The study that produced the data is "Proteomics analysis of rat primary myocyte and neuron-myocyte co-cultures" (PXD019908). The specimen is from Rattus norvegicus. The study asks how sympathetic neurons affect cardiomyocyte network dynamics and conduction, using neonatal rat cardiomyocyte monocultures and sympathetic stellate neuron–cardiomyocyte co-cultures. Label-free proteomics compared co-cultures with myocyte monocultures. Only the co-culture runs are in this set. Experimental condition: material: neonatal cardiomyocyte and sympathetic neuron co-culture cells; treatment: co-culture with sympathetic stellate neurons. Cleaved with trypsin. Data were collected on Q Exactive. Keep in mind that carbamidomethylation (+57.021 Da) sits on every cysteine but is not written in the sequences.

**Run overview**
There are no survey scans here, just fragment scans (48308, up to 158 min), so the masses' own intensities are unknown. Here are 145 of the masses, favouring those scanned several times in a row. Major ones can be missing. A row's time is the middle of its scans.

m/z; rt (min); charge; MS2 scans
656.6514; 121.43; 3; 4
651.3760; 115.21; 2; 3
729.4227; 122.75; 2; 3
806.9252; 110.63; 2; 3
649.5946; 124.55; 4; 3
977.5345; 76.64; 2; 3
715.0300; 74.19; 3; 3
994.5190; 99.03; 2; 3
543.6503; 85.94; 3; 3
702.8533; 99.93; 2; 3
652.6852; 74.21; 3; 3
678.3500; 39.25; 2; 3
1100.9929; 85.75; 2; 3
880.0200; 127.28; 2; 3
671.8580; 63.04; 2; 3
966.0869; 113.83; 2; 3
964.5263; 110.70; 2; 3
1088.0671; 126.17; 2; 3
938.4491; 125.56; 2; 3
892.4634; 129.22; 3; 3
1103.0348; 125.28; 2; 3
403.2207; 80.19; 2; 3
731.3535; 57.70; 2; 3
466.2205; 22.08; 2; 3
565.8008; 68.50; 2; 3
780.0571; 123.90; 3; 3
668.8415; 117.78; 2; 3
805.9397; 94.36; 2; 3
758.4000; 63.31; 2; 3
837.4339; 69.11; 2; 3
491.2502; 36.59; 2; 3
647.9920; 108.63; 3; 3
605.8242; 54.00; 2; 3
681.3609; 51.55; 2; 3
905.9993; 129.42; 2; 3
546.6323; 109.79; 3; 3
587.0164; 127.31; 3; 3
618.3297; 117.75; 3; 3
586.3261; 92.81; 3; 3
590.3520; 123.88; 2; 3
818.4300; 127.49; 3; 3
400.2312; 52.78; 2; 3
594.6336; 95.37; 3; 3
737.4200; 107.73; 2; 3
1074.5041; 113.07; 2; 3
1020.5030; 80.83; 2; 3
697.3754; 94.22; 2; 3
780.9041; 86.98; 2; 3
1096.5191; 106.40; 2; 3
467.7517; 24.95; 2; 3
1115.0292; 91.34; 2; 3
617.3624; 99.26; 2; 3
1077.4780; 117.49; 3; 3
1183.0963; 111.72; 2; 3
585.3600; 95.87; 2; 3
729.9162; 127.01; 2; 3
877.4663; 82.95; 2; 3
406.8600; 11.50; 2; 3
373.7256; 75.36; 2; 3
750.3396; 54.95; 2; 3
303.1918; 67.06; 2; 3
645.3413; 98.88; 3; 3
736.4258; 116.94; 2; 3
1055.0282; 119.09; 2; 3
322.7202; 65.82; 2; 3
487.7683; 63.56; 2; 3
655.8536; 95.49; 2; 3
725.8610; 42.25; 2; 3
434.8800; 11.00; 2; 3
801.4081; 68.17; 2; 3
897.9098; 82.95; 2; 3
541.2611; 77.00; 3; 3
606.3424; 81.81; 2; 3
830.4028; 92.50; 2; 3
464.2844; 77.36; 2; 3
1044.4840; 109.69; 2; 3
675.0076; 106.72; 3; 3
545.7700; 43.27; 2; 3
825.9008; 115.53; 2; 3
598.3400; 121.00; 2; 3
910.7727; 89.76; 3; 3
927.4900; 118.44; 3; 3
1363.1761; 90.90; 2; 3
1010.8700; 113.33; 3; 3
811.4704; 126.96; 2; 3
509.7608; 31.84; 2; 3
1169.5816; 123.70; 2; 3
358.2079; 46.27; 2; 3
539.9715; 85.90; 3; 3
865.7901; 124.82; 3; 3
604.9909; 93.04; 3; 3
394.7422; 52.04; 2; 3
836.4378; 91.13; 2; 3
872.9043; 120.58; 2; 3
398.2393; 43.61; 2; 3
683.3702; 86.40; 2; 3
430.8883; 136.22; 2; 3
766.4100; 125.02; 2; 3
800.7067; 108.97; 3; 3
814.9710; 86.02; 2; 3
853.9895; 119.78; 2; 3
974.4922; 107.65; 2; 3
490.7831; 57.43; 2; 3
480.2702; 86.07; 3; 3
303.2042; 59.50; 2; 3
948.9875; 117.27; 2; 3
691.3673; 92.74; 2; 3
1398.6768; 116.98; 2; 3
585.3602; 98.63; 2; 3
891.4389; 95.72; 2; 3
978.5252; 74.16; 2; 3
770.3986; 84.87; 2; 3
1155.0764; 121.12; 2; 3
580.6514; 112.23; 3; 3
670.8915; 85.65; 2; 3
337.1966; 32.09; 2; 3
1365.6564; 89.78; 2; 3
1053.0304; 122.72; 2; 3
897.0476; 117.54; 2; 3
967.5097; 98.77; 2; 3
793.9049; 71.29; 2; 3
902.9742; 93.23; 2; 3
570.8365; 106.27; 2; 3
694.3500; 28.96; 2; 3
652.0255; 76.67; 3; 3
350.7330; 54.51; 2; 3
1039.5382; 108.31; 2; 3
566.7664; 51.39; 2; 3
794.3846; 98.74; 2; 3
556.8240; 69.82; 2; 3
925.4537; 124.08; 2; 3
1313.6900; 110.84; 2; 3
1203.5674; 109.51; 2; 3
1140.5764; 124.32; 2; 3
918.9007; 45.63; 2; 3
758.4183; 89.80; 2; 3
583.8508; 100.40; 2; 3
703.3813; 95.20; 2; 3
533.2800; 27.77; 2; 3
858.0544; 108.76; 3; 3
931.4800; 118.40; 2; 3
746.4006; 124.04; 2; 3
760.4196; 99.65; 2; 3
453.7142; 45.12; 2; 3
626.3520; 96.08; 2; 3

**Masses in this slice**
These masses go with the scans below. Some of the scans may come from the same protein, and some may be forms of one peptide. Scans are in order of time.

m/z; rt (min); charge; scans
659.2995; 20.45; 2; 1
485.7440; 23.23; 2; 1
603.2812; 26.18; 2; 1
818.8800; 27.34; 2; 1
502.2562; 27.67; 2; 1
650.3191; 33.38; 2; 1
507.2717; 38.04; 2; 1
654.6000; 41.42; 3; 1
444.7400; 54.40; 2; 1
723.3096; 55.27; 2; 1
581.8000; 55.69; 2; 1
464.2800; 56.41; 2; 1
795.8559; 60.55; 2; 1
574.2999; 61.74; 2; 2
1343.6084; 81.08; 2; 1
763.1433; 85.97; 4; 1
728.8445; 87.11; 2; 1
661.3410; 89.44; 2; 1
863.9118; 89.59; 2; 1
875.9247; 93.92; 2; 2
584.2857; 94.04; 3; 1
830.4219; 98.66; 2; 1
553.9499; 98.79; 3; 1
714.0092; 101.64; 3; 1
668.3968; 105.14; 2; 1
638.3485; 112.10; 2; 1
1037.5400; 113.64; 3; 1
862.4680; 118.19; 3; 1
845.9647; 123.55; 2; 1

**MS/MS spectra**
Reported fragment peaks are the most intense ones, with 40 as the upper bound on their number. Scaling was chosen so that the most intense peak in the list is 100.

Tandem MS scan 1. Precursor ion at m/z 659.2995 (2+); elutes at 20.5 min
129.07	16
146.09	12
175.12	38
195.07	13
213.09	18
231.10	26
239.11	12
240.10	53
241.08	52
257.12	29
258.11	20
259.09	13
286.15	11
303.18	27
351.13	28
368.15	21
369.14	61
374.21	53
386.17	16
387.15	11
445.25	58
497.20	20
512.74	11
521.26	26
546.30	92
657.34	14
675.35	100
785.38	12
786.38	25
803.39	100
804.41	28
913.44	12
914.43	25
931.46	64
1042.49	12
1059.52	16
Peak assignments:
y1 +R	175.12
y2 +Q	303.18
y3 +A	374.21
y4 +A	445.25
y5 +T	546.30
y6 +E	675.35
y7 +Q	803.39
y8 +Q	931.46
y9 +Q	1059.52
b2 +EE	259.09
b3 +Q	387.15
y2-NH3	286.15
y6-H2O	657.34
y7-H2O	785.38
y7-NH3	786.38
y8-H2O	913.44
y8-NH3	914.43
y9-NH3	1042.49
y9-H2O++	521.26
b2-H2O	241.08
b3-H2O	369.14
b4-H2O	497.20
a2	231.10
int. EQ-H2O	240.10
int. QQ	257.12
int. EQ	258.11
int. EQQ-H2O	368.15
int. EQQ	386.17
Proposed sequence: EEQQQETAAQR
Reliability: secure, 99%
Next best: -

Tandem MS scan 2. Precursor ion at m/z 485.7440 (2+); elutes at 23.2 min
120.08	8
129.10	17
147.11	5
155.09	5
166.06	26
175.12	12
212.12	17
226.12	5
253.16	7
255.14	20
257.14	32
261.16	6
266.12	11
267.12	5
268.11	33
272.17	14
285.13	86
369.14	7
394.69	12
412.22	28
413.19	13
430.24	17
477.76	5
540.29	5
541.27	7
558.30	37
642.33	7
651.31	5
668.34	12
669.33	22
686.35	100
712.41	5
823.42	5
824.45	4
Peak assignments:
y1 +R	175.12
y2 +P	272.17
y4 +GT	430.24
y5 +Q	558.30
y6 +Q	686.35
y7 +H	823.42
y7++	412.22
b2 +FH	285.13
b3 +Q	413.19
y2-NH3	255.14
y5-H2O	540.29
y5-NH3	541.27
y6-H2O	668.34
y6-NH3	669.33
b2-H2O	267.12
a2	257.14
int. HQ	266.12
immonium F	120.08
Proposed sequence: FHQQGTPR
Reliability: secure, 99%
Next best: -

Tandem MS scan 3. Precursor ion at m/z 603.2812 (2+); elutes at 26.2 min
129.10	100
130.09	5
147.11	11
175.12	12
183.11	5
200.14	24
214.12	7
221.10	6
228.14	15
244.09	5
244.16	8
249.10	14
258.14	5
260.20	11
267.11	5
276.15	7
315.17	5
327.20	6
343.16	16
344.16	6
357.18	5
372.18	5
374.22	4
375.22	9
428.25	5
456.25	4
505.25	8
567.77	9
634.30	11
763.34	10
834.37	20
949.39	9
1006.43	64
Peak assignments:
y1 +R	175.12
y3 +AQ	374.22
y4 +M	505.25
y5 +E	634.30
y6 +E	763.34
y7 +A	834.37
y8 +D	949.39
y9 +G	1006.43
y10++ +K	567.77
b2 +AK	200.14
b4 +GD	372.18
b2-NH3	183.11
int. GDA	244.09
Proposed sequence: AKGDAEEMAQR
Reliability: secure, 99%
Next best: -

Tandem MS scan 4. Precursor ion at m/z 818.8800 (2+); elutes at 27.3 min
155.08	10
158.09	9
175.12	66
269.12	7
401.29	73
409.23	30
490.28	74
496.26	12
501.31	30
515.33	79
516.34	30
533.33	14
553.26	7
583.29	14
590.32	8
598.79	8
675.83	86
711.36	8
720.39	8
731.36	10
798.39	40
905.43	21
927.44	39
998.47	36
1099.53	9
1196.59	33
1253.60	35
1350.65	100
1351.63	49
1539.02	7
Peak assignments:
y1 +R	175.12
y3 +PH	409.23
y4 +S	496.26
y5 +S	583.29
y6 +Q	711.36
y7 +S	798.39
y8 +E	927.44
y9 +A	998.47
y10 +T	1099.53
y11 +P	1196.59
y11++	598.79
y12 +G	1253.60
y13 +P	1350.65
y13++	675.83
y1-NH3	158.09
y14-NH3++	731.36
b3-H2O	269.12
int. PG	155.08
Proposed sequence: ASQPGPTAESQSSPHR
Reliability: probable, 90%
Next best: -

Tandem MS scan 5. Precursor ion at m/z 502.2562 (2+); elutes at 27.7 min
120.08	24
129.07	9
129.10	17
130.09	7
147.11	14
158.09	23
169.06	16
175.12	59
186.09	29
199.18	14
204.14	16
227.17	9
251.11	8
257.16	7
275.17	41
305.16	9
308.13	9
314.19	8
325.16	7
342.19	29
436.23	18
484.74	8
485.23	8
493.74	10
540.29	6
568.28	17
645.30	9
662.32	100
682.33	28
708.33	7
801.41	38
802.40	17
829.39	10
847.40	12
Peak assignments:
y1 +R	175.12
y3 +NF	436.23
y5 +PE	662.32
b2 +GQ	186.09
b3 +R	342.19
b5 +PE	568.28
b6 +N	682.33
b7 +F	829.39
y2-NH3	305.16
y5-NH3	645.30
y6-NH3	801.41
b2-NH3	169.06
b3-NH3	325.16
a2	158.09
a3	314.19
precursor-NH3++	493.74
immonium F	120.08
Proposed sequence: GQRPENFR
Reliability: secure, 99%
Next best: -

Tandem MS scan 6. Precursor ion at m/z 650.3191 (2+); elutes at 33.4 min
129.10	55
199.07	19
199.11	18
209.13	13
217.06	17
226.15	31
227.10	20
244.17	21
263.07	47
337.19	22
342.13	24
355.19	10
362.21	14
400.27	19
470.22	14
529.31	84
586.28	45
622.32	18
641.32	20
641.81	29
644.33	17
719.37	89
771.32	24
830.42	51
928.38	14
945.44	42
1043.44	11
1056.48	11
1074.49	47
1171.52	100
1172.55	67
Peak assignments:
y2 +PK	244.17
y3 +R	400.27
y4 +E	529.31
y5 +D	644.33
y6 +W	830.42
y7 +D	945.44
y8 +E	1074.49
y9 +P	1171.52
y9++	586.28
b2 +KP	226.15
b3 +E	355.19
b4 +D	470.22
b6 +WD	771.32
b8 +ER	1056.48
y1-H2O	129.10
b2-NH3	209.13
b3-H2O	337.19
precursor-H2O++	641.32
precursor-NH3++	641.81
int. PE-CO	199.11
int. PE	227.10
int. PED	342.13
Proposed sequence: KPEDWDERPK
Reliability: secure, 99%
Next best: -

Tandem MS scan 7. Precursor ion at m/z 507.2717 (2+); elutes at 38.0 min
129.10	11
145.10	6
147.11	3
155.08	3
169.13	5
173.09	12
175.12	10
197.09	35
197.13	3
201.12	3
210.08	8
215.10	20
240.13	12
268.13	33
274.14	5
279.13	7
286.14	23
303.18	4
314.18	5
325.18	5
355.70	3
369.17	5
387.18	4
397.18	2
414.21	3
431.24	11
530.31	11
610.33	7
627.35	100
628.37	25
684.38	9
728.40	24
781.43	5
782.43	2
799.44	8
Peak assignments:
y1 +R	175.12
y2 +Q	303.18
y3 +Q	431.24
y4 +V	530.31
y5 +P	627.35
y5++	314.18
y6 +T	728.40
y7 +A	799.44
b2 +(+42.01)-AT	215.10
b3 +A	286.14
b4 +T	387.18
y3-NH3	414.21
y5-NH3	610.33
y6-H2O++	355.70
y7-H2O	781.43
y7-NH3	782.43
b2-H2O	197.09
b3-H2O	268.13
b4-H2O	369.17
int. TA-CO	145.10
int. TA-H2O	155.08
int. PV-CO	169.13
int. TA	173.09
int. PV	197.13
int. TAT	274.14
int. PVQ	325.18
Proposed sequence: (+42.01)-ATATPVQQR
Reliability: secure, 99%
Next best: -

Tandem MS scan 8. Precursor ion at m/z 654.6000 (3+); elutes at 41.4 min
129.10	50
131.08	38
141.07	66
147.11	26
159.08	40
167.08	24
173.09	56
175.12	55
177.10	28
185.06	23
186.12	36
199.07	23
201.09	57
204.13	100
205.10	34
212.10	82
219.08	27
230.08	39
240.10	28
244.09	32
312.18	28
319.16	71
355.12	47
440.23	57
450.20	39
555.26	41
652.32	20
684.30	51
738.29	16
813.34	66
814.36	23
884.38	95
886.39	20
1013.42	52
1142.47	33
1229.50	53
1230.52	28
Peak assignments:
y1 +R	175.12
y2 +H	312.18
y3 +Q	440.23
y4 +D	555.26
y5 +E	684.30
y6 +E	813.34
y7 +A	884.38
y8 +E	1013.42
y9 +E	1142.47
y10 +S	1229.50
y12++ +DM	738.29
b2 +GT	159.08
b2-H2O	141.07
b3-H2O	212.10
a2	131.08
int. TA	173.09
int. AE	201.09
int. MS	219.08
int. QD	244.09
Proposed sequence: GTAEQDMSEEAEEDQHR
Reliability: probable, 90%
Next best: -

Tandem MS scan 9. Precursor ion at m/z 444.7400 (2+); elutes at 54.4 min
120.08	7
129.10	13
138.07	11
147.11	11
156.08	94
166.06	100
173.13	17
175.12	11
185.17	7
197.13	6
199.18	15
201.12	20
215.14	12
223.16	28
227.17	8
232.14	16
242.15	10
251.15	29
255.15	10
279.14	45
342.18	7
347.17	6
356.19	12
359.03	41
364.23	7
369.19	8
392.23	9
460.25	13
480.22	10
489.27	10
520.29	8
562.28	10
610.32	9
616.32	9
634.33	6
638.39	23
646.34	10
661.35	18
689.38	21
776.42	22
Peak assignments:
y1 +H	156.08
y2 +V	255.15
y3 +N	369.19
y5 +LQ	610.32
b1 +(+27.99)-H	166.06
b2 +L	279.14
b3 +L	392.23
b4 +Q	520.29
b5 +N	634.33
y4-NH3	480.22
b5-H2O	616.32
a1	138.07
a2	251.15
a3	364.23
int. LL-CO	199.18
int. LL	227.17
int. LQ	242.15
int. QNV	342.18
int. LQN	356.19
Proposed sequence: (+27.99)-HLLQNVH
Reliability: probable, 90%
Next best: -

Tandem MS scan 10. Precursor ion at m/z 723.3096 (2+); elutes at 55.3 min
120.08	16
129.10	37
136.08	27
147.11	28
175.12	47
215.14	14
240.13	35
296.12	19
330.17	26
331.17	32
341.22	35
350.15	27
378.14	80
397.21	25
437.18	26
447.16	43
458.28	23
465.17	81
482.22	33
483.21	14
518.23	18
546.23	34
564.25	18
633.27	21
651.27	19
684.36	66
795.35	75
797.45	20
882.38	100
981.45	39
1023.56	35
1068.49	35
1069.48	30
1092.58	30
Peak assignments:
y1 +R	175.12
y3 +FC	482.22
y6 +PTD	795.35
y7 +S	882.38
y8 +V	981.45
y9 +S	1068.49
b3 +(-17.03)-QEH	378.14
b4 +S	465.17
b5 +V	564.25
b6 +S	651.27
b4-H2O	447.16
b5-H2O	546.23
b6-H2O	633.27
a3	350.15
a4	437.18
immonium F	120.08
Proposed sequence: (-17.03)-QEHSVSPTDFCR
Reliability: secure, 99%
Next best: -

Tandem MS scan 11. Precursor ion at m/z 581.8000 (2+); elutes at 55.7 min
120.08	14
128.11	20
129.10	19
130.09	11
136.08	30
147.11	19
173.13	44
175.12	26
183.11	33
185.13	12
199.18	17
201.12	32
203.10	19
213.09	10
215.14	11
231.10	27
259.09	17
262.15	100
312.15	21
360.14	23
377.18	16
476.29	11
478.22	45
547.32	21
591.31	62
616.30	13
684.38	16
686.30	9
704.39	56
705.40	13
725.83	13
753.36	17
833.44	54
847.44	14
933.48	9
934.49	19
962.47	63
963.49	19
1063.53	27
Peak assignments:
y1 +R	175.12
y2 +S	262.15
y3 +D	377.18
y4 +T	478.22
y5 +L	591.31
y6 +L	704.39
y7 +E	833.44
y8 +E	962.47
y9 +T	1063.53
b2 +VT	201.12
b2-H2O	183.11
b3-H2O	312.15
a2	173.13
int. TE-CO	203.10
int. TE-H2O	213.09
int. LT	215.14
int. TE	231.10
int. EE	259.09
int. TEE	360.14
Proposed sequence: VTEELLTDSR
Reliability: secure, 99%
Next best: -

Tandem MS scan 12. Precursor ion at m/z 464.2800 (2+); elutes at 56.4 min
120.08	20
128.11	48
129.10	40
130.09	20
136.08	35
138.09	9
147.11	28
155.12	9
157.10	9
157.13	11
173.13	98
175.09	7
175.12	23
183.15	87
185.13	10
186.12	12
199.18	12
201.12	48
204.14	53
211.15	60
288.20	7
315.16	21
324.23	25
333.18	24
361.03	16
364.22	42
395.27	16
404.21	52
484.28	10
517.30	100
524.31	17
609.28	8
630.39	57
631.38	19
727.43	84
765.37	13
Peak assignments:
y1 +K	147.11
y2 +G	204.14
y3 +E	333.18
y4 +A	404.21
y5 +L	517.30
y6 +L	630.39
y7 +P	727.43
y7++	364.22
b2 +VT	201.12
y1-H2O	129.10
y1-NH3	130.09
y2-H2O	186.12
y3-H2O	315.16
a2	173.13
int. LA-CO	157.13
int. PL-CO	183.15
int. LA	185.13
int. PL	211.15
int. PLLA	395.27
int. PLLAE	524.31
Proposed sequence: VTPLLAEGK
Reliability: secure, 99%
Next best: -

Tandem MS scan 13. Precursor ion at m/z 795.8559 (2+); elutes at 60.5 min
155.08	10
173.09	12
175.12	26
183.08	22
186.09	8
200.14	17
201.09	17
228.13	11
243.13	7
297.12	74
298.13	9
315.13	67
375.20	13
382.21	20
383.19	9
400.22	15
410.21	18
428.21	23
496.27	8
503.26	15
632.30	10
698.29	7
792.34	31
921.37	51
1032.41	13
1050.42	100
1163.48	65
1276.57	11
Peak assignments:
y1 +R	175.12
y3 +AE	375.20
y4 +Q	503.26
y5 +E	632.30
y6 +C	792.34
y7 +E	921.37
y8 +E	1050.42
y9 +L	1163.48
y10 +L	1276.57
b2 +EA	201.09
b3 +N	315.13
b4 +L	428.21
y8-H2O	1032.41
b2-H2O	183.08
b3-H2O	297.12
b4-H2O	410.21
a2	173.09
a4	400.22
int. AN	186.09
int. NL-CO	200.14
int. NL	228.13
int. LE	243.13
Proposed sequence: EANLLEECEQAER
Reliability: secure, 99%
Next best: -

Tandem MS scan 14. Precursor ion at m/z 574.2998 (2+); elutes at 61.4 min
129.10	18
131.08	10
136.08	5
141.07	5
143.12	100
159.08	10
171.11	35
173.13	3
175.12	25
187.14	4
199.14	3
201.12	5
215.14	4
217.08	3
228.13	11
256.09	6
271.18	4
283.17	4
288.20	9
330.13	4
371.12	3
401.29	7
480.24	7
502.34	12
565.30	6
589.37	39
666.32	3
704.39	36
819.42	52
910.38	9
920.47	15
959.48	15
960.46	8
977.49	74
Peak assignments:
y1 +R	175.12
y2 +I	288.20
y3 +L	401.29
y4 +T	502.34
y5 +S	589.37
y6 +D	704.39
y7 +D	819.42
y8 +T	920.47
y9 +G	977.49
b2 +GL	171.11
b3 +G	228.13
y2-NH3	271.18
y9-H2O	959.48
y9-NH3	960.46
y9-H2O++	480.24
a2	143.12
precursor-H2O++	565.30
int. GT-CO	131.08
int. GT-H2O	141.07
int. GT	159.08
int. TL-CO	187.14
int. TL	215.14
int. TD	217.08
Proposed sequence: GLGTDDSTLIR
Reliability: secure, 99%
Next best: -

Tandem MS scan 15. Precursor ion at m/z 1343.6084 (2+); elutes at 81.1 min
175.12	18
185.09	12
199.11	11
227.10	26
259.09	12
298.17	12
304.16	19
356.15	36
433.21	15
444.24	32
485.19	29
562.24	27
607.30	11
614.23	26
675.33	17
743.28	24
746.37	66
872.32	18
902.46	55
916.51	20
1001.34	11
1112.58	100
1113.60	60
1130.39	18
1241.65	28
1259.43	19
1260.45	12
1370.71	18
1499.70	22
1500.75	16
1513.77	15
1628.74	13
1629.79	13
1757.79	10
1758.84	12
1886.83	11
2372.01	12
Peak assignments:
y1 +R	175.12
y2 +E	304.16
y3 +E	433.21
y4 +E	562.24
y5 +I	675.33
y6 +A	746.37
y8 +GV	902.46
y10 +PI	1112.58
y11 +E	1241.65
y12 +E	1370.71
y13 +E	1499.70
y14 +E	1628.74
y15 +E	1757.79
y16 +E	1886.83
b2-H2O	185.09
b3-H2O	298.17
int. PE-CO	199.11
int. PE	227.10
int. EE	259.09
int. PEE	356.15
int. PEEE	485.19
int. PEEEE	614.23
Proposed sequence: TTIPEEEEEEEEEPIGVAIEEER
Reliability: secure, 99%
Next best: -

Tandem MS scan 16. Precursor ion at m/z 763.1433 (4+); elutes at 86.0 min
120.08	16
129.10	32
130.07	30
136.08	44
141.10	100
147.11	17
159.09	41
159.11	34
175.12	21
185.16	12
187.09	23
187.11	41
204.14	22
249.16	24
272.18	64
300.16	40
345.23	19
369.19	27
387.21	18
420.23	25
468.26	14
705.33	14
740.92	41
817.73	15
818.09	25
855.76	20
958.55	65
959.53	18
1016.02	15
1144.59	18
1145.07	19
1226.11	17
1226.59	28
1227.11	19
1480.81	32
Peak assignments:
y1 +K	147.11
y2 +G	204.14
y14	1480.81
y14++	740.92
y20++	1144.59
y21++ +Y	1226.11
y21+++	817.73
b3 +IWS	387.21
y1-H2O	129.10
y2-NH3	187.11
b3-H2O	369.19
b4-H2O	468.26
a2	272.18
immonium F	120.08
immonium Y	136.08
immonium W	159.09
Proposed sequence: IWSVIYEENCFKPQTIQRPLASGQGK
Reliability: uncertain, 60%
Next best: anything else, uncertain, 40%

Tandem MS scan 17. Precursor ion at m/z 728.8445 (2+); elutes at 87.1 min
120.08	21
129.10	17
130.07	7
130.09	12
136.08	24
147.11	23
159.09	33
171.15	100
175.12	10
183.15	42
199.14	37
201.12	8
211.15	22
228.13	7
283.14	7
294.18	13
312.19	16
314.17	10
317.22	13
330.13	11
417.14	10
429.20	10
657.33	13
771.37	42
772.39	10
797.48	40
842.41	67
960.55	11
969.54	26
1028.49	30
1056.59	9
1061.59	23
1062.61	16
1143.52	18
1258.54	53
Peak assignments:
y1 +K	147.11
y3 +GL	317.22
y6 +D(-18.01)GW	657.33
y7 +N	771.37
y8 +A	842.41
y9 +W	1028.49
y10 +D	1143.52
y11 +D	1258.54
b2 +VV	199.14
b3 +D	314.17
b4 +D	429.20
y1-H2O	129.10
y1-NH3	130.09
a2	171.15
int. VDD	330.13
int. DDW	417.14
immonium W	159.09
Proposed sequence: VVDDWAND(-18.01)GWGLK
Reliability: probable, 85%
Next best: anything else, outside chance, 15%

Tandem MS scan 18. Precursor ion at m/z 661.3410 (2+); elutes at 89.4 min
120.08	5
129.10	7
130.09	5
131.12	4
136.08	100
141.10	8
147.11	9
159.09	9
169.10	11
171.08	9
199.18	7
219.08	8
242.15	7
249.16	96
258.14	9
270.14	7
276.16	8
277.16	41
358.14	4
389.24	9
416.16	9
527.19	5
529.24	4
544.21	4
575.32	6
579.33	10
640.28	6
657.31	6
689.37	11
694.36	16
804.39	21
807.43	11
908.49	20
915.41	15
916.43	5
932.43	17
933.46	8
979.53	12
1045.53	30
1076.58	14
Peak assignments:
y1 +K	147.11
y2 +E	276.16
y3 +L	389.24
y4 +W	575.32
y5 +N	689.37
y6 +D	804.39
y8 +LQ	1045.53
b2 +YL	277.16
b7	933.46
y1-H2O	129.10
y1-NH3	130.09
y2-H2O	258.14
y7-NH3	915.41
b7-NH3	916.43
a2	249.16
int. LQ	242.15
int. QDN	358.14
int. DNW	416.16
int. DNWL	529.24
immonium Y	136.08
immonium W	159.09
Proposed sequence: YLLQDNWLEK
Reliability: secure, 99%
Next best: -

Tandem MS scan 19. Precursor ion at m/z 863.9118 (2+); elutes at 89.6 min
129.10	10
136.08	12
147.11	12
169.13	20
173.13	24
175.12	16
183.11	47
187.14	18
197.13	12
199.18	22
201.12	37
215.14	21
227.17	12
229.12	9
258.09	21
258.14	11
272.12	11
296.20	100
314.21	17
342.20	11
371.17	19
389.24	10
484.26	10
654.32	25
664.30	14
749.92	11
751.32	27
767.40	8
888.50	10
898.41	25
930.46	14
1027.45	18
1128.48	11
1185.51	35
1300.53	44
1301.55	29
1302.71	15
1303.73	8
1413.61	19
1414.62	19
Peak assignments:
y1 +K	147.11
y3 +LE	389.24
y5 +CD	664.30
y6 +S	751.32
y7 +F	898.41
y8 +E	1027.45
y9 +T	1128.48
y10 +G	1185.51
y11 +D	1300.53
y12 +L	1413.61
b2 +VT	201.12
b3 +L	314.21
y1-H2O	129.10
y2-H2O	258.14
b2-H2O	183.11
b3-H2O	296.20
a2	173.13
int. TL-CO	187.14
int. TL-H2O	197.13
int. LL-CO	199.18
int. TL	215.14
int. LL	227.17
int. LD	229.12
int. LLD	342.20
y12 iso1	1414.62
Proposed sequence: VTLLDGTEFSCDLEK
Reliability: secure, 99%
Next best: -

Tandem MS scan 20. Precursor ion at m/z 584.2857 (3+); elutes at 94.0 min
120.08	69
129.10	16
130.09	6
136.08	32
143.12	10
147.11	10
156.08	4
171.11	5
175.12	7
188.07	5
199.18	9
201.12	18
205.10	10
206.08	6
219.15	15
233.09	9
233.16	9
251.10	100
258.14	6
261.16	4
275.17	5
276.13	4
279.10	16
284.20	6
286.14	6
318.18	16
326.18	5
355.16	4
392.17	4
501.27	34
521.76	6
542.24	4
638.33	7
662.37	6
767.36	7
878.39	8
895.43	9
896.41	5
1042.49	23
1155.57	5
Peak assignments:
y1 +K	147.11
y2 +Q	275.17
y4 +PE	501.27
y5 +H	638.33
y6 +E	767.36
y7 +Q	895.43
y8 +F	1042.49
y8++	521.76
y9 +I	1155.57
b2 +DY	279.10
y1-H2O	129.10
y1-NH3	130.09
y2-NH3	258.14
y7-NH3	878.39
a2	251.10
int. GL-CO	143.12
int. GL	171.11
int. FG	205.10
int. IF-CO	233.16
int. IF	261.16
int. FQ	276.13
int. GLI	284.20
int. PEQ	355.16
int. FQEH	542.24
immonium F	120.08
immonium Y	136.08
Proposed sequence: DYFGLIFQEHPEQK
Reliability: secure, 99%
Next best: -

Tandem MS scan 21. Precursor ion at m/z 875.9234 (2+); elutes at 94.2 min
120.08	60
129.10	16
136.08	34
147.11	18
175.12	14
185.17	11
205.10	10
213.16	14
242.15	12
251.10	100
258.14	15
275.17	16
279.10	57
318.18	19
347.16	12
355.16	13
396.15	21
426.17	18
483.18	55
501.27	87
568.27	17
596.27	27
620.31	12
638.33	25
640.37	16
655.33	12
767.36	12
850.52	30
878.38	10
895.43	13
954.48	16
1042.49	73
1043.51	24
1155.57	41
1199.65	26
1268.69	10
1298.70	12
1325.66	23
The same neutral mass as scan 20, in a different charge state and at about the same time. The peaks in common include that scan's y1, y2, y4, y5, y6, y7, y8 and y9.
Peak assignments:
y1 +K	147.11
y2 +Q	275.17
y4 +PE	501.27
y5 +H	638.33
y6 +E	767.36
y7 +Q	895.43
y8 +F	1042.49
y9 +I	1155.57
y11 +GL	1325.66
b2 +DY	279.10
b3 +F	426.17
b4 +G	483.18
b5 +L	596.27
y1-H2O	129.10
y2-NH3	258.14
y5-H2O	620.31
y7-NH3	878.38
a2	251.10
a5	568.27
int. FG	205.10
int. FGL	318.18
int. PEQ	355.16
immonium F	120.08
immonium Y	136.08
Proposed sequence: DYFGLIFQEHPEQK
Reliability: secure, 99%
Next best: -

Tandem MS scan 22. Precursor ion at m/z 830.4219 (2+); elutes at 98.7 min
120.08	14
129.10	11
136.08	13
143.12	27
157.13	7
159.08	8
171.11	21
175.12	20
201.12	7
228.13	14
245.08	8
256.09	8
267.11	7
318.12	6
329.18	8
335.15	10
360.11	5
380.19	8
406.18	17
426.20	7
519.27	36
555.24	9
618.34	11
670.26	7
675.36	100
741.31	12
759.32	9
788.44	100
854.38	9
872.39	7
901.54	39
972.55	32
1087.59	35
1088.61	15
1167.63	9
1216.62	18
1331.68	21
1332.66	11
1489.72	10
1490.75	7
Peak assignments:
y1 +R	175.12
y2 +C	335.15
y3 +A	406.18
y4 +L	519.27
y5 +V	618.34
y6 +G	675.36
y7 +I	788.44
y8 +I	901.54
y9 +A	972.55
y10 +D	1087.59
y11 +E	1216.62
y12 +D	1331.68
y14 +GT	1489.72
b2 +GL	171.11
b3 +G	228.13
b4 +T	329.18
b8	759.32
b9 +I	872.39
y2-NH3	318.12
b5-H2O	426.20
b6-H2O	555.24
b7-H2O	670.26
b8-H2O	741.31
b9-H2O	854.38
a2	143.12
int. GT	159.08
int. DE	245.08
Proposed sequence: GLGTDEDAIIGVLACR
Reliability: secure, 99%
Next best: -

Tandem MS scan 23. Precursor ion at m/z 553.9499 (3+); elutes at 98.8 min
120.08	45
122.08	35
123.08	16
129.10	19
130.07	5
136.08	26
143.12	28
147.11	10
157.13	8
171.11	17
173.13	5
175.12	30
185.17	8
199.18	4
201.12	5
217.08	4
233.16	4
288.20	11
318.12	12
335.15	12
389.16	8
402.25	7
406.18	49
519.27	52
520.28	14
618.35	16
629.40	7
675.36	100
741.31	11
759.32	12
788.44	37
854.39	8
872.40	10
Same neutral mass as scan 22, at another charge and at about the same time. The peaks in common include that scan's b9, y1, y2, y3, y4, y5, y6 and y7.
Peak assignments:
y1 +R	175.12
y2 +C	335.15
y3 +A	406.18
y4 +L	519.27
y5 +V	618.35
y6 +G	675.36
y7 +I	788.44
b2 +GL	171.11
b8	759.32
b9 +I	872.40
y2-NH3	318.12
y3-NH3	389.16
b8-H2O	741.31
b9-H2O	854.39
a2	143.12
int. TD	217.08
Proposed sequence: GLGTDEDAIIGVLACR
Reliability: secure, 99%
Next best: -

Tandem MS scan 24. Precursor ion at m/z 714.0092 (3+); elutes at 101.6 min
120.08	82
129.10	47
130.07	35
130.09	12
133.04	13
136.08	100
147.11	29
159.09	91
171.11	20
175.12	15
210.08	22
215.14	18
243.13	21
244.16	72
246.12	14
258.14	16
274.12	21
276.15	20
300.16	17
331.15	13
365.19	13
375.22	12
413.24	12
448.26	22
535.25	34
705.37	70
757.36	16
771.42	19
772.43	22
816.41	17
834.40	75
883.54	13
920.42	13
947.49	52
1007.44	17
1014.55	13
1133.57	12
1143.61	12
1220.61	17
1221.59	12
Peak assignments:
y1 +K	147.11
y2 +E	276.15
y3 +V	375.22
y4 +C	535.25
y6 +GL	705.37
y7 +E	834.40
y8 +L	947.49
y9 +W	1133.57
y10 +S	1220.61
y13++ +TFY	816.41
b6	757.36
b7 +Y	920.42
b8 +S	1007.44
y1-H2O	129.10
y1-NH3	130.09
y2-H2O	258.14
y2-NH3++	130.07
b4-H2O++	246.12
int. GL	171.11
int. LE-CO	215.14
int. LE	243.13
int. LC	274.12
int. LEG	300.16
int. GLC	331.15
int. LEGL	413.24
immonium F	120.08
immonium C(cam)	133.04
immonium Y	136.08
immonium W	159.09
Proposed sequence: HKENTFYSWLEGLCVEK
Reliability: secure, 99%
Next best: -

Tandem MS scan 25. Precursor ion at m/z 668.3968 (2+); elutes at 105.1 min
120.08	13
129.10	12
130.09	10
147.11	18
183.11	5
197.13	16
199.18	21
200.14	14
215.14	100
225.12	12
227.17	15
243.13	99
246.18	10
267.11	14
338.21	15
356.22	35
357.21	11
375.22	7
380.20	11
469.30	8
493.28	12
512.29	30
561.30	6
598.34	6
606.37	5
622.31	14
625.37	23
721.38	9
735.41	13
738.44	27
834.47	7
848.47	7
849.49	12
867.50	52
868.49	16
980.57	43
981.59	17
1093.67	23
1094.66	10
Peak assignments:
y1 +K	147.11
y2 +V	246.18
y3 +E	375.22
y4 +H	512.29
y5 +L	625.37
y6 +I	738.44
y7 +E	867.50
y8 +L	980.57
y9 +L	1093.67
b2 +EL	243.13
b3 +L	356.22
b4 +L	469.30
b5 +E	598.34
y1-H2O	129.10
y1-NH3	130.09
y3-H2O	357.21
y7-H2O	849.49
b2-H2O	225.12
b3-H2O	338.21
a2	215.14
int. LL-CO	199.18
int. LL	227.17
int. HE	267.11
int. LHE	380.20
int. EILH	493.28
Proposed sequence: ELLLEILHEVK
Reliability: secure, 99%
Next best: -

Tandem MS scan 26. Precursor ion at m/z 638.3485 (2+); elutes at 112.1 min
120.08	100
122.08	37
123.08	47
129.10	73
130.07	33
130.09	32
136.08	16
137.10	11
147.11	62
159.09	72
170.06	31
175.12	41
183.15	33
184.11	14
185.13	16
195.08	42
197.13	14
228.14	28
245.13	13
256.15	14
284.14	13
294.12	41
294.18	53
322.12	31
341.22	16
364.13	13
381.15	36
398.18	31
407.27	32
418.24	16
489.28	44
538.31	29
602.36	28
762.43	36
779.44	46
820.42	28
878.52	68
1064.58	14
Peak assignments:
y1 +K	147.11
y2 +F	294.18
y3 +L	407.27
y4 +M	538.31
y6 +QI	779.44
y7 +V	878.52
y8 +W	1064.58
b3 +NPW	398.18
y1-H2O	129.10
y1-NH3	130.09
y6-NH3	762.43
b2-NH3	195.08
b3-NH3	381.15
a2	184.11
int. VQ	228.14
int. IM	245.13
int. PW-CO	256.15
int. PW	284.14
int. VQI	341.22
immonium F	120.08
immonium W	159.09
Proposed sequence: NPWVQIMLFK
Reliability: secure, 99%
Next best: -

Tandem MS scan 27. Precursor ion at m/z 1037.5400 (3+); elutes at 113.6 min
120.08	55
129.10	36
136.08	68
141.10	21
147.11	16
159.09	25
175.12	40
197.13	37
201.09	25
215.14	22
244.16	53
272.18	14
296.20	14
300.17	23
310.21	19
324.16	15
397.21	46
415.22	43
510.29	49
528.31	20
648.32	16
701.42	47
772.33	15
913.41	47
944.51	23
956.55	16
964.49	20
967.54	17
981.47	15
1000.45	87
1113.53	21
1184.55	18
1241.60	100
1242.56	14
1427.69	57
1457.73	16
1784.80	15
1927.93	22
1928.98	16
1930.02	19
Peak assignments:
y1 +K	147.11
y6	701.42
y9 +GGE	944.51
y17++	964.49
b2 +AE	201.09
b4 +IT	415.22
b5 +L	528.31
y1-H2O	129.10
b4-H2O	397.21
b5-H2O	510.29
int. EPP	324.16
int. PPEFWD	772.33
immonium F	120.08
immonium W	159.09
Proposed sequence: AEITLLVQGQEPPEFWDVLGGEPSEIKK as its M+1 isotope
Reliability: probable, 85%
Next best: anything else, outside chance, 15%

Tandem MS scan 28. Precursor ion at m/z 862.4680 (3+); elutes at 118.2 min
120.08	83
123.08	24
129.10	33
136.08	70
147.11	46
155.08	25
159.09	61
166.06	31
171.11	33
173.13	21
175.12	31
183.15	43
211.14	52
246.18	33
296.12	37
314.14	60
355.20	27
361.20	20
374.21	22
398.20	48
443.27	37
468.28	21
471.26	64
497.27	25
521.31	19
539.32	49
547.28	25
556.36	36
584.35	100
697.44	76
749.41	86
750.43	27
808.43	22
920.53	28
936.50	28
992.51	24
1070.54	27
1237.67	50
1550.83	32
Peak assignments:
y1 +K	147.11
y2 +V	246.18
y3 +D	361.20
y11	1237.67
y14 +PTD	1550.83
b4	355.20
b6 +AL	539.32
b10	936.50
y1-H2O	129.10
b6-H2O	521.31
int. PTD-H2O	296.12
int. PTD	314.14
int. PTAQ	398.20
int. PSVAL	468.28
int. PTAQV	497.27
immonium F	120.08
immonium Y	136.08
Proposed sequence: APSVALPTAQVPTDPGYFSVLLDVK
Reliability: probable, 90%
Next best: -

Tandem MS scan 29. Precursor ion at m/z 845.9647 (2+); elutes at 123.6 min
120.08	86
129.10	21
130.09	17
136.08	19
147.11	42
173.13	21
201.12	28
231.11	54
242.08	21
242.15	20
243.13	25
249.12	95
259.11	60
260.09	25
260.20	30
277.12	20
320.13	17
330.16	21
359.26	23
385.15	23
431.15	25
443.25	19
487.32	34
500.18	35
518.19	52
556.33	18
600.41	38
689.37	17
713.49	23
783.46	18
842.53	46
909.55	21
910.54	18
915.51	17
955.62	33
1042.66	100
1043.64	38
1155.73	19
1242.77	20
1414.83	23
Peak assignments:
y1 +K	147.11
y2 +I	260.20
y3 +V	359.26
y4 +Q	487.32
y5 +L	600.41
y6 +I	713.49
y7 +E	842.53
y8 +L	955.62
y9 +S	1042.66
y10 +L	1155.73
y11 +S	1242.77
y13 +GD	1414.83
b2 +EF	277.12
y1-H2O	129.10
y1-NH3	130.09
b2-H2O	259.11
b4-H2O	431.15
b5-H2O	518.19
a2	249.12
int. SL-CO	173.13
int. SL	201.12
int. GDS-H2O	242.08
int. LQ	242.15
int. LE	243.13
int. GDS	260.09
int. FGD	320.13
int. SLE	330.16
int. LSLE	443.25
immonium F	120.08
Proposed sequence: EFGDSLSLEILQVIK
Reliability: secure, 99%
Next best: -

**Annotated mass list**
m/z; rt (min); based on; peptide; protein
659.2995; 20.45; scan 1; EEQQQETAAQR; Ero1a
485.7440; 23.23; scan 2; FHQQGTPR; Lmnb1
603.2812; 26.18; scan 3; AKGDAEEMAQR; Epb41l2
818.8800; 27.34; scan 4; ASQPGPTAESQSSPHR; Epb41l2
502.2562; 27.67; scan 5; GQRPENFR; Tmem97
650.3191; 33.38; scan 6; KPEDWDERPK; Canx
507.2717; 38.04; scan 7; (+42.01)-ATATPVQQR; Lmnb1
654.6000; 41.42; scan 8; GTAEQDMSEEAEEDQHR; Epb41l2
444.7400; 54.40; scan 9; (+27.99)-HLLQNVH; Ero1a
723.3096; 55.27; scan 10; (-17.03)-QEHSVSPTDFCR; Rhot1
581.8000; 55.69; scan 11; VTEELLTDSR; Srp68
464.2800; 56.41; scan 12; VTPLLAEGK; Epb41l2
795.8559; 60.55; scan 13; EANLLEECEQAER; Ero1a
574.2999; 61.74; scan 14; GLGTDDSTLIR; Anxa4
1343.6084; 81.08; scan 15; TTIPEEEEEEEEEPIGVAIEEER; a variant or close relative of Lmnb1
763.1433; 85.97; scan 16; IWSVIYEENCFKPQTIQRPLASGQGK (uncertain); Ero1a, if the peptide is right
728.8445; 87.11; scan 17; VVDDWAND(-18.01)GWGLK; Canx
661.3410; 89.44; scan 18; YLLQDNWLEK; Ero1a
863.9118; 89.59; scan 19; VTLLDGTEFSCDLEK; Epb41l2
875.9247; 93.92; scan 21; DYFGLIFQEHPEQK; Epb41l2
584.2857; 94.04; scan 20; DYFGLIFQEHPEQK; Epb41l2
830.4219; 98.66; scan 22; GLGTDEDAIIGVLACR; Anxa4
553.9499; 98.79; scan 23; GLGTDEDAIIGVLACR; Anxa4
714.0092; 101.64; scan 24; HKENTFYSWLEGLCVEK; Ero1a
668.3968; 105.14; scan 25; ELLLEILHEVK; Ero1a
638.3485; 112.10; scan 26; NPWVQIMLFK; Mrps25
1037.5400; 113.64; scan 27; AEITLLVQGQEPPEFWDVLGGEPSEIKK as its M+1 isotope; Flii
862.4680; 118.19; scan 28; APSVALPTAQVPTDPGYFSVLLDVK; Hspb6
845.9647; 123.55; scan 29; EFGDSLSLEILQVIK; Srp68

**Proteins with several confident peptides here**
- Scans 1, 9, 13, 18, 24 and 25: 6 peptides of ERO1-like protein alpha (Ero1a, Q8R4A1). These scans cover residues 24-34, 123-135, 224-240, 262-271, 338-348 and 458-464 of its 464 residues. Scan 16 may belong here too.
- Scans 2, 7 and 15: 3 peptides of Lamin-B1 (Lmnb1, P70615) or of its close relatives.
- Scans 3, 4, 8, 12, 19, 20 and 21: 6 peptides of Erythrocyte membrane protein band 4.1-like 2 (Epb41l2, A0A0G2K162). These scans cover residues 46-61, 125-135, 217-231, 252-265, 595-603 and 875-891 of its 1048 residues.
- Scans 6 and 17: 2 peptides of Calnexin (Canx, P35565). These scans cover residues 284-293 and 447-459 of its 591 residues.
- Scans 11 and 29: 2 peptides of Signal recognition particle subunit SRP68 (Srp68, A0A8I6G2B2). These scans cover residues 120-134 and 180-189 of its 693 residues.
- Scans 14, 22 and 23: 2 peptides of Annexin A4 (Anxa4, P55260). These scans cover residues 29-44 and 260-270 of its 319 residues.